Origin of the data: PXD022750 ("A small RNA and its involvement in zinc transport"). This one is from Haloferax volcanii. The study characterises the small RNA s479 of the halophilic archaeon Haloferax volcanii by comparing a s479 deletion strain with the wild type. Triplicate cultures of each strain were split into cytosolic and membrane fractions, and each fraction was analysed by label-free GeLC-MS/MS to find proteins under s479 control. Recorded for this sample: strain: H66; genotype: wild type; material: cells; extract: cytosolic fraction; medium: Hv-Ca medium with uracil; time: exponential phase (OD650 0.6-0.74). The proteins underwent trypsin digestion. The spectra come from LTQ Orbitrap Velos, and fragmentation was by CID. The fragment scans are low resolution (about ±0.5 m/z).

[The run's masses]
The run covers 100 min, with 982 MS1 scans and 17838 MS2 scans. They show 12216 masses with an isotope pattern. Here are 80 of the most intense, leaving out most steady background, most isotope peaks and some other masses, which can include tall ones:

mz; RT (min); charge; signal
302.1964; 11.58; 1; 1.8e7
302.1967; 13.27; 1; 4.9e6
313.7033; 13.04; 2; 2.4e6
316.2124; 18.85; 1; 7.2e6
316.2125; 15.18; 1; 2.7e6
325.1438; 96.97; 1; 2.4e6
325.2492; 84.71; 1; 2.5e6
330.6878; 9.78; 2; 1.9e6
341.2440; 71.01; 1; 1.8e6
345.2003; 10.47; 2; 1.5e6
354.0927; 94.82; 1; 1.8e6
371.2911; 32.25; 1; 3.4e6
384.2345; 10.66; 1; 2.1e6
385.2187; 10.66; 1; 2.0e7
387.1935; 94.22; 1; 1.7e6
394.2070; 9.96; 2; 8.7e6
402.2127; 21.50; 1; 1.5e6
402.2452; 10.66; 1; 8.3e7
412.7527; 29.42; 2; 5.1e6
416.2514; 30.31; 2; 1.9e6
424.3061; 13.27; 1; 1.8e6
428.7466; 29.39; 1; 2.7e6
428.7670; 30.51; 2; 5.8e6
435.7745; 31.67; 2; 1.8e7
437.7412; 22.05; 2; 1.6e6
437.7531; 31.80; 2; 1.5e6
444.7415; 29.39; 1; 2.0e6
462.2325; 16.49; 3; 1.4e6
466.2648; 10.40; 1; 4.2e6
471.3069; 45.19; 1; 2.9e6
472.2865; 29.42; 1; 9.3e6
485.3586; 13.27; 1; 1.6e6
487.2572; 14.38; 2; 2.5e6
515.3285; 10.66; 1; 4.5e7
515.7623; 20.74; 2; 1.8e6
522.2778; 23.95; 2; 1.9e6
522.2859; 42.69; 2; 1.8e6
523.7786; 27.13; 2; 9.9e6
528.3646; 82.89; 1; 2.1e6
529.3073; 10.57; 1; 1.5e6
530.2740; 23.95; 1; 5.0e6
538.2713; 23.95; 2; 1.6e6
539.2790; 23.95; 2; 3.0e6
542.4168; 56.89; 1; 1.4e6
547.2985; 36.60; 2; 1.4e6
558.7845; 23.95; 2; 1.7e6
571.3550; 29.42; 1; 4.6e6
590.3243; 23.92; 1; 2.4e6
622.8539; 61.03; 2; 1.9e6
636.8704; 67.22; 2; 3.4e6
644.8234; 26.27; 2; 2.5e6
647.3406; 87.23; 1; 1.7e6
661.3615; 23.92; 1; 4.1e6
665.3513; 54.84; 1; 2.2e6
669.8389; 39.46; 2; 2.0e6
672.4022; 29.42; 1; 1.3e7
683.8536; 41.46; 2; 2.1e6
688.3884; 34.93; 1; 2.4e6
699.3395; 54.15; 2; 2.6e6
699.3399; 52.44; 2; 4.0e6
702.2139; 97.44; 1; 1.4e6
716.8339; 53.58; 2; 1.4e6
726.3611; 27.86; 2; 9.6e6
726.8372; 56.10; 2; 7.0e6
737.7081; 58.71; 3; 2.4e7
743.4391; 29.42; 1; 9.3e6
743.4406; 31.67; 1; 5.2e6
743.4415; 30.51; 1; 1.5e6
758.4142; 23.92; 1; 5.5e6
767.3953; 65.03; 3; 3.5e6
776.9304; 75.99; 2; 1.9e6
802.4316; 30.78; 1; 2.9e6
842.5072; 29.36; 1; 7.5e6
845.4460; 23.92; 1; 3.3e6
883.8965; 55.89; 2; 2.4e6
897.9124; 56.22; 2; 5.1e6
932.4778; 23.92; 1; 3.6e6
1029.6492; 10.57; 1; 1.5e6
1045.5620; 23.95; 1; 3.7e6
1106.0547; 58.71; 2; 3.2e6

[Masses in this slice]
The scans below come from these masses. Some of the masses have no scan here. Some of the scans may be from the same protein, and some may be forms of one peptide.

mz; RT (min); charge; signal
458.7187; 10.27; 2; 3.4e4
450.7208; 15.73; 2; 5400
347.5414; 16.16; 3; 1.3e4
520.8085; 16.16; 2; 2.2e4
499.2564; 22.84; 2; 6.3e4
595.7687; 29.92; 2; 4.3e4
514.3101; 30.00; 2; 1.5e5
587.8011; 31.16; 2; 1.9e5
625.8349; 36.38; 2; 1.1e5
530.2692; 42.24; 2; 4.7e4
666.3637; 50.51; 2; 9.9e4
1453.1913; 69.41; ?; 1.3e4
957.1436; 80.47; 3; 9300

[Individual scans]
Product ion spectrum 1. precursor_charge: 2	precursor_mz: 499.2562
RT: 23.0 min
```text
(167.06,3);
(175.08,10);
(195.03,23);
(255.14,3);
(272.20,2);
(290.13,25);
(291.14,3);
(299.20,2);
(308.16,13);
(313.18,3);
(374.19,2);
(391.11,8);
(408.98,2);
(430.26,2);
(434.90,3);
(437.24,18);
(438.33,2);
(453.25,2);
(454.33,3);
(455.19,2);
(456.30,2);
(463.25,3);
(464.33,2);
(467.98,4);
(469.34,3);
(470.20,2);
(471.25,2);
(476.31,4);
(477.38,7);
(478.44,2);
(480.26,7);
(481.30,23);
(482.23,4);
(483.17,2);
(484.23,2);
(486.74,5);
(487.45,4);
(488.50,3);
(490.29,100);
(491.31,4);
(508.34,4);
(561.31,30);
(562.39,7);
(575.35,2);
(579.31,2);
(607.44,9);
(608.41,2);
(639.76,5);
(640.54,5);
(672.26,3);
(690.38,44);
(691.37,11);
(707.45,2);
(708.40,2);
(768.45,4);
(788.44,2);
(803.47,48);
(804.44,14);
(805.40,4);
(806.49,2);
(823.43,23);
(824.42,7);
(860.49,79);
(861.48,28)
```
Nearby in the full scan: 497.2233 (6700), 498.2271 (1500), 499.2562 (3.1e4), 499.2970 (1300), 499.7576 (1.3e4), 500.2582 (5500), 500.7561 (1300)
Suggested sequence: HGLEAVTDR
Estimated probability: 99%
Other candidates: none found
What each peak is: a2 at 167.06 | y1 at 175.08 | b2 at 195.03 | y2 or b3-H2O at 290.13 | b3 at 308.16 | y3-NH3 at 374.19 | y3 at 391.11 | b4 at 437.24 | b4 isotope at 438.33 | a5 at 480.26 | b5 at 508.34 | y5 at 561.31 | y5 isotope at 562.39 | b6 at 607.44 | b6 isotope at 608.41 | y6-H2O at 672.26 | y6 at 690.38 | y6 isotope at 691.37 | b7 at 708.40 | y7 at 803.47 | y7 isotope at 804.44 | b8 at 823.43 | b8 isotope at 824.42 | y8 at 860.49 | y8 isotope at 861.48

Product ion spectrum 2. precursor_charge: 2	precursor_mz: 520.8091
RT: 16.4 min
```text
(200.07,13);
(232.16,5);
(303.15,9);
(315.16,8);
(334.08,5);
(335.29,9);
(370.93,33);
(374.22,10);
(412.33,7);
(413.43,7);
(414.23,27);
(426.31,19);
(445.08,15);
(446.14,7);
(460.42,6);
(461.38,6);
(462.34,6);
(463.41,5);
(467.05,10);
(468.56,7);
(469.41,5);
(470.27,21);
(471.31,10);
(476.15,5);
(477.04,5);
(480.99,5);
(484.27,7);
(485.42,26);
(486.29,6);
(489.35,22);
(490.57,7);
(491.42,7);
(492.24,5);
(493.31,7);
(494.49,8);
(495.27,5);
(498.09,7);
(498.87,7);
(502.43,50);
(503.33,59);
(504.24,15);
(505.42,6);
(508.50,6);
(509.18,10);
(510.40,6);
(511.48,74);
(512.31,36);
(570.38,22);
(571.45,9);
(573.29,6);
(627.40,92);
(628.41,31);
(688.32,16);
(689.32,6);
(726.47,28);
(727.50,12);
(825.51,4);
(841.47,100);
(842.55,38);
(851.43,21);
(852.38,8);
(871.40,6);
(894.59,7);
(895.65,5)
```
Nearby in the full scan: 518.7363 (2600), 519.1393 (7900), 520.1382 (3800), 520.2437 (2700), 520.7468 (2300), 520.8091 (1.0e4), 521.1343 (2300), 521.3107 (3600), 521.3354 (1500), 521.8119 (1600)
Suggested sequence: AKDVPVNAVK
Estimated probability: 90%
Other candidates: none found
What each peak is: b2 at 200.07 | b3 at 315.16 | b4 at 414.23 | y9²⁺ at 485.42 | b5-H2O at 493.31 | y6 at 627.40 | y6 isotope at 628.41 | y7 at 726.47 | y7 isotope at 727.50 | y8 at 841.47 | y8 isotope at 842.55 | b9 at 894.59

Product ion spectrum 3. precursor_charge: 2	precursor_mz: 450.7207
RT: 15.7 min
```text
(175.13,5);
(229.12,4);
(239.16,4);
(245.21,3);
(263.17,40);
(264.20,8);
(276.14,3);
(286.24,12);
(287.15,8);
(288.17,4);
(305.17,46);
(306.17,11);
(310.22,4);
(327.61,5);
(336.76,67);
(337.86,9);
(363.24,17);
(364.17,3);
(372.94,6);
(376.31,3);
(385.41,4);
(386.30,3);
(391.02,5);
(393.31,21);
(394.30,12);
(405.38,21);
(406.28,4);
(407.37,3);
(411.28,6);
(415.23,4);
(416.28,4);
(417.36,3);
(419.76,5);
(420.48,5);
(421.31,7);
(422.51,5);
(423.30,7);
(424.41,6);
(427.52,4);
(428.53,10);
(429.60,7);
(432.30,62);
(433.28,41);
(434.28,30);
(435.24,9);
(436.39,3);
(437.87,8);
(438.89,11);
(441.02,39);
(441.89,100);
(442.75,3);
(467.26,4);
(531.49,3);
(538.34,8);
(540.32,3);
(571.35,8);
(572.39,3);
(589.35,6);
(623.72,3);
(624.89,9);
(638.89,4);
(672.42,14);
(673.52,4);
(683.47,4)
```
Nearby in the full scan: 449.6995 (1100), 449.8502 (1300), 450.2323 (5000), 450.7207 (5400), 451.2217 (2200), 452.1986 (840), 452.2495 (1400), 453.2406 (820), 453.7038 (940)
Suggested sequence: LDTHAGMR
Estimated probability: 99%
Other candidates: none found
What each peak is: y1 at 175.13 | b2 at 229.12 | y5²⁺ at 286.24 | y2 at 306.17 | y6²⁺ at 336.76 | y3 at 363.24 | y3 isotope at 364.17 | y4 at 434.28 | y4 isotope at 435.24 | parent-H2O²⁺ at 441.89 | b4 at 467.26 | b5 at 538.34 | y5 at 571.35 | y5 isotope at 572.39 | y6 at 672.42 | y6 isotope at 673.52

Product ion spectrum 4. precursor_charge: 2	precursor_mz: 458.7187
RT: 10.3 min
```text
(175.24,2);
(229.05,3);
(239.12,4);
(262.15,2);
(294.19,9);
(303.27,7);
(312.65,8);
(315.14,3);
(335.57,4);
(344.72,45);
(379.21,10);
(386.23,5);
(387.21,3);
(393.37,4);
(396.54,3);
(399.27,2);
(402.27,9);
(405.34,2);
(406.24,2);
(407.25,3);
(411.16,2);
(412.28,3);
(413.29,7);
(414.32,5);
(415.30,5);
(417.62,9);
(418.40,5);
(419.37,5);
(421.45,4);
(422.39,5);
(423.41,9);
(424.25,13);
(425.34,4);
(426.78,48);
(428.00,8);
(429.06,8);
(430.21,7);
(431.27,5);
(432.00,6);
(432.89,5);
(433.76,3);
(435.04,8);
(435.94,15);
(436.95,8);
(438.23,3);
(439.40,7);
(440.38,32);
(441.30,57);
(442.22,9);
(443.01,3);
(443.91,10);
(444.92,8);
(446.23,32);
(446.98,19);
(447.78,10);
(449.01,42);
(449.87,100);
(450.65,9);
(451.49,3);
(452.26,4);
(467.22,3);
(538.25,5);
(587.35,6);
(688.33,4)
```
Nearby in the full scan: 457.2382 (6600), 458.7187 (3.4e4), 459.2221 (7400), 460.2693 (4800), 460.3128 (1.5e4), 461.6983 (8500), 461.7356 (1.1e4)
Compared with scan 3, the neutral mass is about 16.00 Da heavier. Shared peaks include scan 3's b2, b4, b5 and y1. Shifted by that mass, divided by the ion's charge: scan 3's y3 to 379.21, y5 to 587.35, y5²⁺ to 294.19, y6 to 688.33, y6²⁺ to 344.72.
Suggested sequence: LDTHAGM[+15.9949]R
Estimated probability: 99%
Other candidates: none found
What each peak is: y1 at 175.24 | b2 at 229.05 | y5²⁺ at 294.19 | y6²⁺ at 344.72 | y3 at 379.21 | y7²⁺ at 402.27 | parent-H2O²⁺ at 449.87 | b4 at 467.22 | b5 at 538.25 | y5 at 587.35 | y6 at 688.33

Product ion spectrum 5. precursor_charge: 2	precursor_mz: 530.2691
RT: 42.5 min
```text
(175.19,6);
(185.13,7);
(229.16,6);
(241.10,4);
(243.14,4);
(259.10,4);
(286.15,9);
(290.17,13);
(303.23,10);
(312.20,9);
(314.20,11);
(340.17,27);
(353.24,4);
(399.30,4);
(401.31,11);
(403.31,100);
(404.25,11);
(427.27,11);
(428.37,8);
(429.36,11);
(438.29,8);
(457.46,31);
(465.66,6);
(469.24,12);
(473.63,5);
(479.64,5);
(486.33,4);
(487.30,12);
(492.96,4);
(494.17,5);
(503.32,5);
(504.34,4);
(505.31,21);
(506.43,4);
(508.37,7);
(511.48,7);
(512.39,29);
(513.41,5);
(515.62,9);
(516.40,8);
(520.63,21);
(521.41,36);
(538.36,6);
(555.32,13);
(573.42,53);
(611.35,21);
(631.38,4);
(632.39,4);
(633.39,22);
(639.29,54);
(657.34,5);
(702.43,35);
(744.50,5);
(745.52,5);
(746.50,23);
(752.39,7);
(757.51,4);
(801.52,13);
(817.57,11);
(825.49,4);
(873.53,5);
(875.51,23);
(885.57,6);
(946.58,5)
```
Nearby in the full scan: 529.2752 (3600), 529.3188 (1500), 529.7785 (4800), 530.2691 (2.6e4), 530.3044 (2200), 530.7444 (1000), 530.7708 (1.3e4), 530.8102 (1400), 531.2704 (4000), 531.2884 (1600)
Suggested sequence: EEVEGILDR
Estimated probability: 99%
Other candidates: none found
What each peak is: y1 at 175.19 | b2-H2O at 241.10 | b2 at 259.10 | y2 at 290.17 | b3-H2O at 340.17 | y7²⁺ at 401.31 | y3 at 403.31 | y3 isotope at 404.25 | b4-H2O at 469.24 | b4 at 487.30 | y4 at 516.40 | parent-H2O²⁺ at 521.41 | y5-H2O at 555.32 | y5 at 573.42 | b6-H2O at 639.29 | b6 at 657.34 | y6 at 702.43 | b7-H2O at 752.39 | y7 at 801.52 | b8 at 885.57

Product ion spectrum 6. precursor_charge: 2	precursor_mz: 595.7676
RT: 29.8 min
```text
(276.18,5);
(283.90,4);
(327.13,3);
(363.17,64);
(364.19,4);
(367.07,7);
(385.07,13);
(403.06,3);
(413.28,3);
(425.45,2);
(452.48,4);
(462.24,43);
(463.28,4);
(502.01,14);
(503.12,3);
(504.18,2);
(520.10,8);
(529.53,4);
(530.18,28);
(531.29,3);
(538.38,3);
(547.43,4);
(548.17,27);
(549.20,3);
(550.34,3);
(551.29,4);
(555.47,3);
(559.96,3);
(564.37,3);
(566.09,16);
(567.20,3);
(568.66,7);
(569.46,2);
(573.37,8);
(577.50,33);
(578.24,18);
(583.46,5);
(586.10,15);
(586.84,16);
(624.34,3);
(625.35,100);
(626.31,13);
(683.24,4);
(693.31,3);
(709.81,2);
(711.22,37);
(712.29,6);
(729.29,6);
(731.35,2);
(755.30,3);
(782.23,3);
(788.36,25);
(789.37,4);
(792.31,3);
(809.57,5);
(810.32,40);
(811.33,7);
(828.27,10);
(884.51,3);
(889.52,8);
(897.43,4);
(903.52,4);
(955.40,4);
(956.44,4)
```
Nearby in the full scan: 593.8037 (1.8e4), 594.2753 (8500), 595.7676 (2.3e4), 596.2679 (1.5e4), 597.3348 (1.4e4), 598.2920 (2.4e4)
Suggested sequence: EGDTYYVSTR
Estimated probability: 99%
Other candidates: none found
What each peak is: y2 at 276.18 | y3 at 363.17 | y3 isotope at 364.19 | b4-H2O at 385.07 | b4 at 403.06 | y4 at 462.24 | y4 isotope at 463.28 | b5-H2O at 548.17 | b5-H2O isotope at 549.20 | b5 at 566.09 | b5 isotope at 567.20 | parent-H2O²⁺ at 586.84 | y5 at 625.35 | y5 isotope at 626.31 | b6-H2O at 711.22 | b6-H2O isotope at 712.29 | b6 at 729.29 | y6 at 788.36 | y6 isotope at 789.37 | b7-H2O at 810.32 | b7-H2O isotope at 811.33 | b7 at 828.27 | y7 at 889.52 | b8-H2O at 897.43

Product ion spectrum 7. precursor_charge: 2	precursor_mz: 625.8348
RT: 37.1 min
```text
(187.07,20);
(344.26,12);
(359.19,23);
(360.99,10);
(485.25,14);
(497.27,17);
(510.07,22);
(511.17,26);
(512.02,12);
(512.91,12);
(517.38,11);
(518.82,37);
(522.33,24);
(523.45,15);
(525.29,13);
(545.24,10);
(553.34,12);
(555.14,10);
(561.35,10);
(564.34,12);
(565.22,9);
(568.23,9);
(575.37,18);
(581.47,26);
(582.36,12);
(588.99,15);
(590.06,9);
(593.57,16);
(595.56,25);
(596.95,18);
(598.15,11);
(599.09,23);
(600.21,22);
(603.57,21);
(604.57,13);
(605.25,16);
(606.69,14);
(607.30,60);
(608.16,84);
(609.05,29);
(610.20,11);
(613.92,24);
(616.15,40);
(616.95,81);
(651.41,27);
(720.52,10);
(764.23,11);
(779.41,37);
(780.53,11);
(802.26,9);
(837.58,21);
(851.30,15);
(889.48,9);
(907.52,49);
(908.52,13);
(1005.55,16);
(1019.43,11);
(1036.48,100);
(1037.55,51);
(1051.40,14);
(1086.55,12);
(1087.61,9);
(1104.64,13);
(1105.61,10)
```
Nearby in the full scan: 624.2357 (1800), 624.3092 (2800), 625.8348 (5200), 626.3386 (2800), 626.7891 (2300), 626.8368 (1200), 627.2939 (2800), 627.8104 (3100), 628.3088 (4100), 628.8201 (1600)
Suggested sequence: TLEQQEYLVK
Estimated probability: 99%
Other candidates: none found
What each peak is: a2 at 187.07 | b3 at 344.26 | y3 at 359.19 | y8²⁺ at 518.82 | y4 at 522.33 | y9²⁺ at 575.37 | parent-H2O²⁺ at 616.95 | y5 at 651.41 | y6 at 779.41 | y6 isotope at 780.53 | y7-H2O at 889.48 | y7 at 907.52 | y7 isotope at 908.52 | b8 at 1005.55 | y8 at 1036.48 | y8 isotope at 1037.55 | b9-H2O at 1086.55 | b9-H2O isotope at 1087.61 | b9 at 1104.64 | b9 isotope at 1105.61

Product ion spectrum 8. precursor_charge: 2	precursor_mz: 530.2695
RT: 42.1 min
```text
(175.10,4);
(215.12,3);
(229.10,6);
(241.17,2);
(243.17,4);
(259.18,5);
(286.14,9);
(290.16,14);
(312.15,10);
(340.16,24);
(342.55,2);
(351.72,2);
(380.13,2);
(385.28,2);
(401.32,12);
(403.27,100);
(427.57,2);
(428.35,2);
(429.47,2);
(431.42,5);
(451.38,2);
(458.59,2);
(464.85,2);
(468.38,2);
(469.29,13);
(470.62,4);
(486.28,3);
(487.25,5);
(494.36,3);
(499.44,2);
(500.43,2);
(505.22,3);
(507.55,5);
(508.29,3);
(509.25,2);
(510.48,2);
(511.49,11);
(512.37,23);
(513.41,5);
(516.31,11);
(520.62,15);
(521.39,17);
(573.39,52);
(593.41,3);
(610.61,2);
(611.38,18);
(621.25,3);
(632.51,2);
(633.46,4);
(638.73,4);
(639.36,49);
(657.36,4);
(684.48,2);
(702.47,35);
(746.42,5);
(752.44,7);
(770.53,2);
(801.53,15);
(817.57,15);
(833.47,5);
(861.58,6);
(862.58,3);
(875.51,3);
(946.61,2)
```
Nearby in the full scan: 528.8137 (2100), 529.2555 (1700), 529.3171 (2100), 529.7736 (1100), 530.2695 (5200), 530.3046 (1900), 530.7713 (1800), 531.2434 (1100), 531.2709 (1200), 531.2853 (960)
Same precursor as scan 5 and at about the same time. Shared peaks include scan 5's y1, y2, y3, y4, y5, y6, y7 and y7²⁺.
Suggested sequence: EEVEGILDR
Estimated probability: 99%
Other candidates: none found
What each peak is: y1 at 175.10 | b2-H2O at 241.17 | b2 at 259.18 | y2 at 290.16 | b3-H2O at 340.16 | y3-H2O at 385.28 | y7²⁺ at 401.32 | y3 at 403.27 | b4-H2O at 469.29 | b4 at 487.25 | y4 at 516.31 | parent-H2O²⁺ at 521.39 | y5 at 573.39 | b6-H2O at 639.36 | b6 at 657.36 | y6-H2O at 684.48 | y6 at 702.47 | b7-H2O at 752.44 | b7 at 770.53 | y7 at 801.53

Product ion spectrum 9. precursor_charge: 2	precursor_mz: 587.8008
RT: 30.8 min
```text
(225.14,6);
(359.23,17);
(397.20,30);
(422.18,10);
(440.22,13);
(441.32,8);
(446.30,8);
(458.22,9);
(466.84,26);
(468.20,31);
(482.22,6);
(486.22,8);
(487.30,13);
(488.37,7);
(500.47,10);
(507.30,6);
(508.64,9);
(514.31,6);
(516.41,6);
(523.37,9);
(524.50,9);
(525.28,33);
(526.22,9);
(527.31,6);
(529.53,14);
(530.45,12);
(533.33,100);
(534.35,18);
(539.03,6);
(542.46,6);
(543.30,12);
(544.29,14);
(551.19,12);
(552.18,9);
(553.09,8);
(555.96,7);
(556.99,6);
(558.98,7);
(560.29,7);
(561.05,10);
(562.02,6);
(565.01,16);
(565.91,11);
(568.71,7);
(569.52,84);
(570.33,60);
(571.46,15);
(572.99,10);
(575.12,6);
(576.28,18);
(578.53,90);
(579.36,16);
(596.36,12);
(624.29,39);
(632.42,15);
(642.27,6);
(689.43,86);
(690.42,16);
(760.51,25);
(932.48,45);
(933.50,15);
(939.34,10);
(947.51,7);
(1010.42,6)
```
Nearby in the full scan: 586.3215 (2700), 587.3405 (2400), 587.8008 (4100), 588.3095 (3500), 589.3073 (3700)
Suggested sequence: ELDGAGVSEVAK
Estimated probability: 99%
Other candidates: none found
What each peak is: b2-H2O at 225.14 | b4-H2O at 397.20 | y4 at 446.30 | a5 at 458.22 | y10²⁺ at 466.84 | b5-H2O at 468.20 | b5 at 486.22 | y11-H2O²⁺ at 514.31 | y5-NH3 at 516.41 | y11²⁺ at 523.37 | b6-H2O at 525.28 | b6-H2O isotope at 526.22 | y5 at 533.33 | y5 isotope at 534.35 | b6 at 543.30 | parent-H2O²⁺ at 578.53 | b7-H2O at 624.29 | y6 at 632.42 | b7 at 642.27 | y7 at 689.43 | y7 isotope at 690.42 | y8 at 760.51 | y10 at 932.48 | y10 isotope at 933.50 | b11-H2O at 1010.42

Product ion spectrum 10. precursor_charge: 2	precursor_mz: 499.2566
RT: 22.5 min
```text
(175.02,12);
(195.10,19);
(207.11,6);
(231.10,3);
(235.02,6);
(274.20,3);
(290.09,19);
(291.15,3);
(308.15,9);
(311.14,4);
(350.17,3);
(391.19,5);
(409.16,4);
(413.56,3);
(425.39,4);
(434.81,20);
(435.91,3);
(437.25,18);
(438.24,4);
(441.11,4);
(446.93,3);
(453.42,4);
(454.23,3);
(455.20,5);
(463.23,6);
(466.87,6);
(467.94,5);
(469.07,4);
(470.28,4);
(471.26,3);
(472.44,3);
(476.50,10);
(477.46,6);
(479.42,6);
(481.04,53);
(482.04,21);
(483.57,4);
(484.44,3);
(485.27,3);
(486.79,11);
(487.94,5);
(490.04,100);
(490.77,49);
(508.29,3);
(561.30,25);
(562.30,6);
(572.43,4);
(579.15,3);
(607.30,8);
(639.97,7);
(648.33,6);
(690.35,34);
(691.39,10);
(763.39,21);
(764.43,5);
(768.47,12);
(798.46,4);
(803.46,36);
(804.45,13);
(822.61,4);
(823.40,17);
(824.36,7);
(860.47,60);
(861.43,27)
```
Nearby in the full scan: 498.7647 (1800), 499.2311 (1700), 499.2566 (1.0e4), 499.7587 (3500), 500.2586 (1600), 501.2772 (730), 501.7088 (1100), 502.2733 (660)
The same precursor as scan 1 and at about the same time. Recurring here: that scan's b6, b8, y1, y3, y5, y6, y7 and y8.
Suggested sequence: HGLEAVTDR
Estimated probability: 99%
Other candidates: none found
What each peak is: y1 at 175.02 | b2 at 195.10 | y2 or b3-H2O at 290.09 | b3 at 308.15 | y3 at 391.19 | b4 at 437.25 | b4 isotope at 438.24 | parent-H2O²⁺ at 490.04 | b5 at 508.29 | y5 at 561.30 | y5 isotope at 562.30 | b6 at 607.30 | y6 at 690.35 | y6 isotope at 691.39 | y7 at 803.46 | y7 isotope at 804.45 | b8 at 823.40 | b8 isotope at 824.36 | y8 at 860.47 | y8 isotope at 861.43

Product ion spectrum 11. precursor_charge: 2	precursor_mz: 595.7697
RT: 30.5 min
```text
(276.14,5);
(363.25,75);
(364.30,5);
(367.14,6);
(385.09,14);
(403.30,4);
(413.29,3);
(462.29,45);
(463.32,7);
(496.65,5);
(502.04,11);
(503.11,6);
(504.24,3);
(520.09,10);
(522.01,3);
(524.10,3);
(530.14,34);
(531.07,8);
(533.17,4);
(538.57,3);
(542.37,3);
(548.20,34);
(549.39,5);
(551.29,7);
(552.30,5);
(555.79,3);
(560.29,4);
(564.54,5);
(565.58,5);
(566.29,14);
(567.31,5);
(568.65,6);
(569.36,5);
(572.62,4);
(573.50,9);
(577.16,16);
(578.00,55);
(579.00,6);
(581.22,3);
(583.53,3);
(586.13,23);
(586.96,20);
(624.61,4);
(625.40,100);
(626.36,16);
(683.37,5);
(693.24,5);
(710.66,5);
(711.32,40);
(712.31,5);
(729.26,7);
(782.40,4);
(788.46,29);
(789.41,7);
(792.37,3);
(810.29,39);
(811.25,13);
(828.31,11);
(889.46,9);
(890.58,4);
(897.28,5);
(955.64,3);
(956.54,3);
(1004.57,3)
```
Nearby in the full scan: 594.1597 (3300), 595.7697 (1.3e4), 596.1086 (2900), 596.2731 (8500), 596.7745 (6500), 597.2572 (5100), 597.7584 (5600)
The same precursor as scan 6. The peaks in common include scan 6's b6, b7, y2, y3, y4, y5, y6 and y7.
Suggested sequence: EGDTYYVSTR
Estimated probability: 99%
Other candidates: none found
What each peak is: y2 at 276.14 | y3 at 363.25 | y3 isotope at 364.30 | b4-H2O at 385.09 | b4 at 403.30 | y4 at 462.29 | y4 isotope at 463.32 | b5-H2O at 548.20 | b5-H2O isotope at 549.39 | b5 at 566.29 | b5 isotope at 567.31 | y5 at 625.40 | y5 isotope at 626.36 | b6-H2O at 711.32 | b6-H2O isotope at 712.31 | b6 at 729.26 | y6 at 788.46 | y6 isotope at 789.41 | b7-H2O at 810.29 | b7-H2O isotope at 811.25 | b7 at 828.31 | y7 at 889.46 | y7 isotope at 890.58 | y8 at 1004.57

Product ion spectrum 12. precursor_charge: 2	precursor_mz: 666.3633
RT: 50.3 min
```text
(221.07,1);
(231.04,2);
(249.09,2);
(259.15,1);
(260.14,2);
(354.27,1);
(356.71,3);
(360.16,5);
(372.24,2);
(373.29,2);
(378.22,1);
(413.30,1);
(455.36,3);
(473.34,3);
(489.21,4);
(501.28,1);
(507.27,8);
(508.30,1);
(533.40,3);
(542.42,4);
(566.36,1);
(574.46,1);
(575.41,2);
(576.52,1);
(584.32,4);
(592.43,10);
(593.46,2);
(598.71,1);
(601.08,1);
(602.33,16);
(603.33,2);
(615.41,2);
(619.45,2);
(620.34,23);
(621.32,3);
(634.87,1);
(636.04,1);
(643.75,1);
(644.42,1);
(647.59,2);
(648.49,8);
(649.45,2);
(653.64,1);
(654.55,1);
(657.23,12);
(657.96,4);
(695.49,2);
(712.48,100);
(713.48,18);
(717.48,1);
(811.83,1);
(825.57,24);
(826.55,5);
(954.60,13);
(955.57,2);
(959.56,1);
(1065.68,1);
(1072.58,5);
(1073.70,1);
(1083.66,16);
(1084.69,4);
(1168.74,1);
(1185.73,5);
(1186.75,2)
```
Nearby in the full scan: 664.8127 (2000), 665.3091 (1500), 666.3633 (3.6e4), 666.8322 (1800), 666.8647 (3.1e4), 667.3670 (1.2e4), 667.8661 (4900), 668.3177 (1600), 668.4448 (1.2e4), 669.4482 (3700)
Suggested sequence: FTEELPNQILK
Estimated probability: 99%
Other candidates: none found
What each peak is: b2-H2O at 231.04 | b2 at 249.09 | y6²⁺ at 356.71 | b3-H2O at 360.16 | y3 at 373.29 | b4-H2O at 489.21 | b4 at 507.27 | b4 isotope at 508.30 | y9-H2O²⁺ at 533.40 | y9²⁺ at 542.42 | a5 at 592.43 | b5-H2O at 602.33 | y5 at 615.41 | b5 at 620.34 | b5 isotope at 621.32 | parent-H2O²⁺ at 657.23 | y6 at 712.48 | y6 isotope at 713.48 | y7 at 825.57 | y7 isotope at 826.55 | y8 at 954.60 | y8 isotope at 955.57 | b9 at 1072.58 | b9 isotope at 1073.70 | y9 at 1083.66 | y9 isotope at 1084.69 | b10 at 1185.73 | b10 isotope at 1186.75

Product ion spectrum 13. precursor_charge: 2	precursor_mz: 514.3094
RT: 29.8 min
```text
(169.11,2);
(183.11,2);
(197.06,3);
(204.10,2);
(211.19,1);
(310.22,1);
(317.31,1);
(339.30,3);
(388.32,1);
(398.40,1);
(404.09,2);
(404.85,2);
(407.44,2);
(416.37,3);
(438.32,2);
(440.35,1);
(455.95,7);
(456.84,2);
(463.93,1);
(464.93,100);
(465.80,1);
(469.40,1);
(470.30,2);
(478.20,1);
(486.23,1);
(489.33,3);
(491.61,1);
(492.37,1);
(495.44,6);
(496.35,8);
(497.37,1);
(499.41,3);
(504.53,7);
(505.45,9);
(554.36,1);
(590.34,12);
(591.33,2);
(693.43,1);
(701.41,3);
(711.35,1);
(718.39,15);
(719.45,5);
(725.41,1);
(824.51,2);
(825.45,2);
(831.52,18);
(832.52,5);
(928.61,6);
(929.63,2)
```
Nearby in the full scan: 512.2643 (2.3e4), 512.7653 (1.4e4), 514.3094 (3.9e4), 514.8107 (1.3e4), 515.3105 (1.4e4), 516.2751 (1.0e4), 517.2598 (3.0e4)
Suggested sequence: VPLQTTALGK
Estimated probability: 99%
Other candidates: none found
What each peak is: b2 at 197.06 | y4 at 388.32 | y8²⁺ at 416.37 | b4 at 438.32 | y9²⁺ at 464.93 | y5 at 489.33 | parent-H2O²⁺ at 505.45 | y6 at 590.34 | y6 isotope at 591.33 | y7-NH3 at 701.41 | y7 at 718.39 | y7 isotope at 719.45 | b8 at 824.51 | y8 at 831.52 | y8 isotope at 832.52 | y9 at 928.61 | y9 isotope at 929.63

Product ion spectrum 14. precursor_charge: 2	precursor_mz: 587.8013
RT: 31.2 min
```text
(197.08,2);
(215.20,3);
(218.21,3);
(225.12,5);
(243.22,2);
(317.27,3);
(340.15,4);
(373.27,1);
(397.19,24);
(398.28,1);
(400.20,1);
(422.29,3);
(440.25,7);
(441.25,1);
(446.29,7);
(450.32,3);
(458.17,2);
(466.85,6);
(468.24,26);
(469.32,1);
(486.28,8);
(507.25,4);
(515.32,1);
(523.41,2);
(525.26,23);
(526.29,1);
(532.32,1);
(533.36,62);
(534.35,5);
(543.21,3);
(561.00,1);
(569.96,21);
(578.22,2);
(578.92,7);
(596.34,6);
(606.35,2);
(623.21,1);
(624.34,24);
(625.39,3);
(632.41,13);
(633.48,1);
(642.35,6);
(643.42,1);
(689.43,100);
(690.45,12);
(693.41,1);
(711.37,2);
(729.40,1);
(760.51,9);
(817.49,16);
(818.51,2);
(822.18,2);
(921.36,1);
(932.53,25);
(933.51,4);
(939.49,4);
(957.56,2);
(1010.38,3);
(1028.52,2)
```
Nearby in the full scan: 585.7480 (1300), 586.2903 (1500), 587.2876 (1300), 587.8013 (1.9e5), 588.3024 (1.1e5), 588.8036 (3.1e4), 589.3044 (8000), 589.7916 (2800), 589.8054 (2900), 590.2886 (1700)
Same precursor as scan 9 and at about the same time. The peaks in common include scan 9's b7, y4, y5, y6, y7, y8, y10 and y10²⁺.
Suggested sequence: ELDGAGVSEVAK
Estimated probability: 99%
Other candidates: none found
What each peak is: a2 at 215.20 | y2 at 218.21 | b2-H2O at 225.12 | b2 at 243.22 | y3 at 317.27 | b3-H2O at 340.15 | b4-H2O at 397.19 | b4-H2O isotope at 398.28 | y4 at 446.29 | y10²⁺ at 466.85 | b5-H2O at 468.24 | b5-H2O isotope at 469.32 | b5 at 486.28 | b6-H2O at 525.26 | b6-H2O isotope at 526.29 | y5 at 533.36 | y5 isotope at 534.35 | b6 at 543.21 | parent-H2O²⁺ at 578.92 | b7-H2O at 624.34 | b7-H2O isotope at 625.39 | y6 at 632.41 | y6 isotope at 633.48 | b7 at 642.35 | b7 isotope at 643.42 | y7 at 689.43 | y7 isotope at 690.45 | b8-H2O at 711.37 | b8 at 729.40 | y8 at 760.51 | y9 at 817.49 | y9 isotope at 818.51 | y10 at 932.53 | y10 isotope at 933.51 | b10-H2O at 939.49

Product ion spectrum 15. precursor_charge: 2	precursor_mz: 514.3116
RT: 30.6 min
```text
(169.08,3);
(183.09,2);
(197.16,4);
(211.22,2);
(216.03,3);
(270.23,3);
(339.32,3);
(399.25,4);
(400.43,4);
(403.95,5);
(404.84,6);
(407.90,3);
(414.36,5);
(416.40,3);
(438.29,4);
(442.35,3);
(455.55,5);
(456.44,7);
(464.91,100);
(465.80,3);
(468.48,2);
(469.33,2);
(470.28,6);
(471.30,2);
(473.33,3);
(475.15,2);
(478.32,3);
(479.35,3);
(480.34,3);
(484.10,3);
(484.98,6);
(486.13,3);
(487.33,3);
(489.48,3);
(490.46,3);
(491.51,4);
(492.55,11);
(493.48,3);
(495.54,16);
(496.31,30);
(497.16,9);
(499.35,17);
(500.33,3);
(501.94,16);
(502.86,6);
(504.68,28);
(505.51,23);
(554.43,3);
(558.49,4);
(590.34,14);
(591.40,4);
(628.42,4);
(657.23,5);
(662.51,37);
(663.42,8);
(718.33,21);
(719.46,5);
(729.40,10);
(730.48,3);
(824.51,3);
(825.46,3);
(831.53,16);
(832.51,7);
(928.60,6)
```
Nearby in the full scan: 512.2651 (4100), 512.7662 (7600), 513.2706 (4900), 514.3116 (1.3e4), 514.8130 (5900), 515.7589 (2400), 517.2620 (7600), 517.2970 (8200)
The same precursor as scan 13. Recurring here: that scan's b2, b4, b8, y6, y7, y8, y9 and y9²⁺.
Suggested sequence: VPLQTTALGK
Estimated probability: 99%
Other candidates: none found
What each peak is: a2 at 169.08 | b2 at 197.16 | b4 at 438.29 | y9²⁺ at 464.91 | y6 at 590.34 | y6 isotope at 591.40 | y7 at 718.33 | y7 isotope at 719.46 | b8 at 824.51 | y8 at 831.53 | y8 isotope at 832.51 | y9 at 928.60

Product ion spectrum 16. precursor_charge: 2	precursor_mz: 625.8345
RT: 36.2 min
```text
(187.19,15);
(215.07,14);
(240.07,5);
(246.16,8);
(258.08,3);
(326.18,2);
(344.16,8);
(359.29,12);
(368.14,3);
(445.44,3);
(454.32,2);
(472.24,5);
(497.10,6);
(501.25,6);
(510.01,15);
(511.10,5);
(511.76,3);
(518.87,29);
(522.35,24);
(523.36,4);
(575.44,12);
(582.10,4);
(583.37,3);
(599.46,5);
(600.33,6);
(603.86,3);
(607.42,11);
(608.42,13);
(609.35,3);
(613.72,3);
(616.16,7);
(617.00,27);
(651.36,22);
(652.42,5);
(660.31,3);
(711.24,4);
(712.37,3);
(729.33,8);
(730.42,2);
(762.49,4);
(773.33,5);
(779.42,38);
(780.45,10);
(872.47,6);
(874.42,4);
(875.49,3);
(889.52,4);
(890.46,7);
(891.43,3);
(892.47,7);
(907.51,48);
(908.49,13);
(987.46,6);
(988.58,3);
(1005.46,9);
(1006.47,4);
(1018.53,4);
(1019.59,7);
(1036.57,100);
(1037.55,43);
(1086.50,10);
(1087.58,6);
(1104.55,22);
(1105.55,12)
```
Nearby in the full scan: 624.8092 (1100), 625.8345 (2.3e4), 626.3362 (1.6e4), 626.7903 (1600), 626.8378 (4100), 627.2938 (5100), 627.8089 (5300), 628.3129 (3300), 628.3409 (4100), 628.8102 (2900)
Same precursor as scan 7. The peaks in common include scan 7's y3, y4, y5, y6, y7, y8, y8²⁺ and y9²⁺.
Suggested sequence: TLEQQEYLVK
Estimated probability: 99%
Other candidates: none found
What each peak is: a2 at 187.19 | b2 at 215.07 | y2 at 246.16 | b3 at 344.16 | y3 at 359.29 | b4 at 472.24 | y8²⁺ at 518.87 | y4 at 522.35 | y4 isotope at 523.36 | y9²⁺ at 575.44 | b5 at 600.33 | parent-H2O²⁺ at 617.00 | y5 at 651.36 | y5 isotope at 652.42 | b6-H2O at 711.24 | b6 at 729.33 | b6 isotope at 730.42 | y6-NH3 at 762.49 | y6 at 779.42 | y6 isotope at 780.45 | b7-H2O at 874.42 | y7-H2O at 889.52 | y7-NH3 at 890.46 | y7-NH3 isotope at 891.43 | b7 at 892.47 | y7 at 907.51 | y7 isotope at 908.49 | b8-H2O at 987.46 | b8 at 1005.46 | b8 isotope at 1006.47 | y8-H2O at 1018.53 | y8-NH3 at 1019.59 | y8 at 1036.57 | y8 isotope at 1037.55 | b9-H2O at 1086.50 | b9 at 1104.55 | b9 isotope at 1105.55

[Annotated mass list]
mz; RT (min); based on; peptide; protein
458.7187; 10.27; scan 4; LDTHAGM[+15.9949]R; IclR family transcriptional regulator (A0A8T5BYD9)
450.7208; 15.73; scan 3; LDTHAGMR; IclR family transcriptional regulator (A0A8T5BYD9)
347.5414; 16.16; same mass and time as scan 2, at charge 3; AKDVPVNAVK; IclR family transcriptional regulator (A0A8T5BYD9)
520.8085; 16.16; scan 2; AKDVPVNAVK; IclR family transcriptional regulator (A0A8T5BYD9)
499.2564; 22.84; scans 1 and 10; HGLEAVTDR; IclR family transcriptional regulator (A0A8T5BYD9)
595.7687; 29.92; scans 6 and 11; EGDTYYVSTR; IclR family transcriptional regulator (A0A8T5BYD9)
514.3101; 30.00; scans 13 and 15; VPLQTTALGK; IclR family transcriptional regulator (A0A8T5BYD9)
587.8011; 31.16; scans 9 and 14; ELDGAGVSEVAK; IclR family transcriptional regulator (A0A8T5BYD9)
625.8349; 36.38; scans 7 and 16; TLEQQEYLVK; IclR family transcriptional regulator (A0A8T5BYD9)
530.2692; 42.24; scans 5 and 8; EEVEGILDR; IclR family transcriptional regulator (A0A8T5BYD9)
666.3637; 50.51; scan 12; FTEELPNQILK; IclR family transcriptional regulator (A0A8T5BYD9)
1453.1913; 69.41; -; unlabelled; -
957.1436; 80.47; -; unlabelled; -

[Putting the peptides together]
- Scans 1, 2, 3, 4, 5, 6, 7, 8, 9, 10, 11, 12, 13, 14, 15 and 16: 9 peptides of IclR family transcriptional regulator (JK351_03295, A0A8T5BYD9). These scans cover residues 2-11, 22-33, 48-67, 124-141, 150-167 and 230-240 of its 252 residues.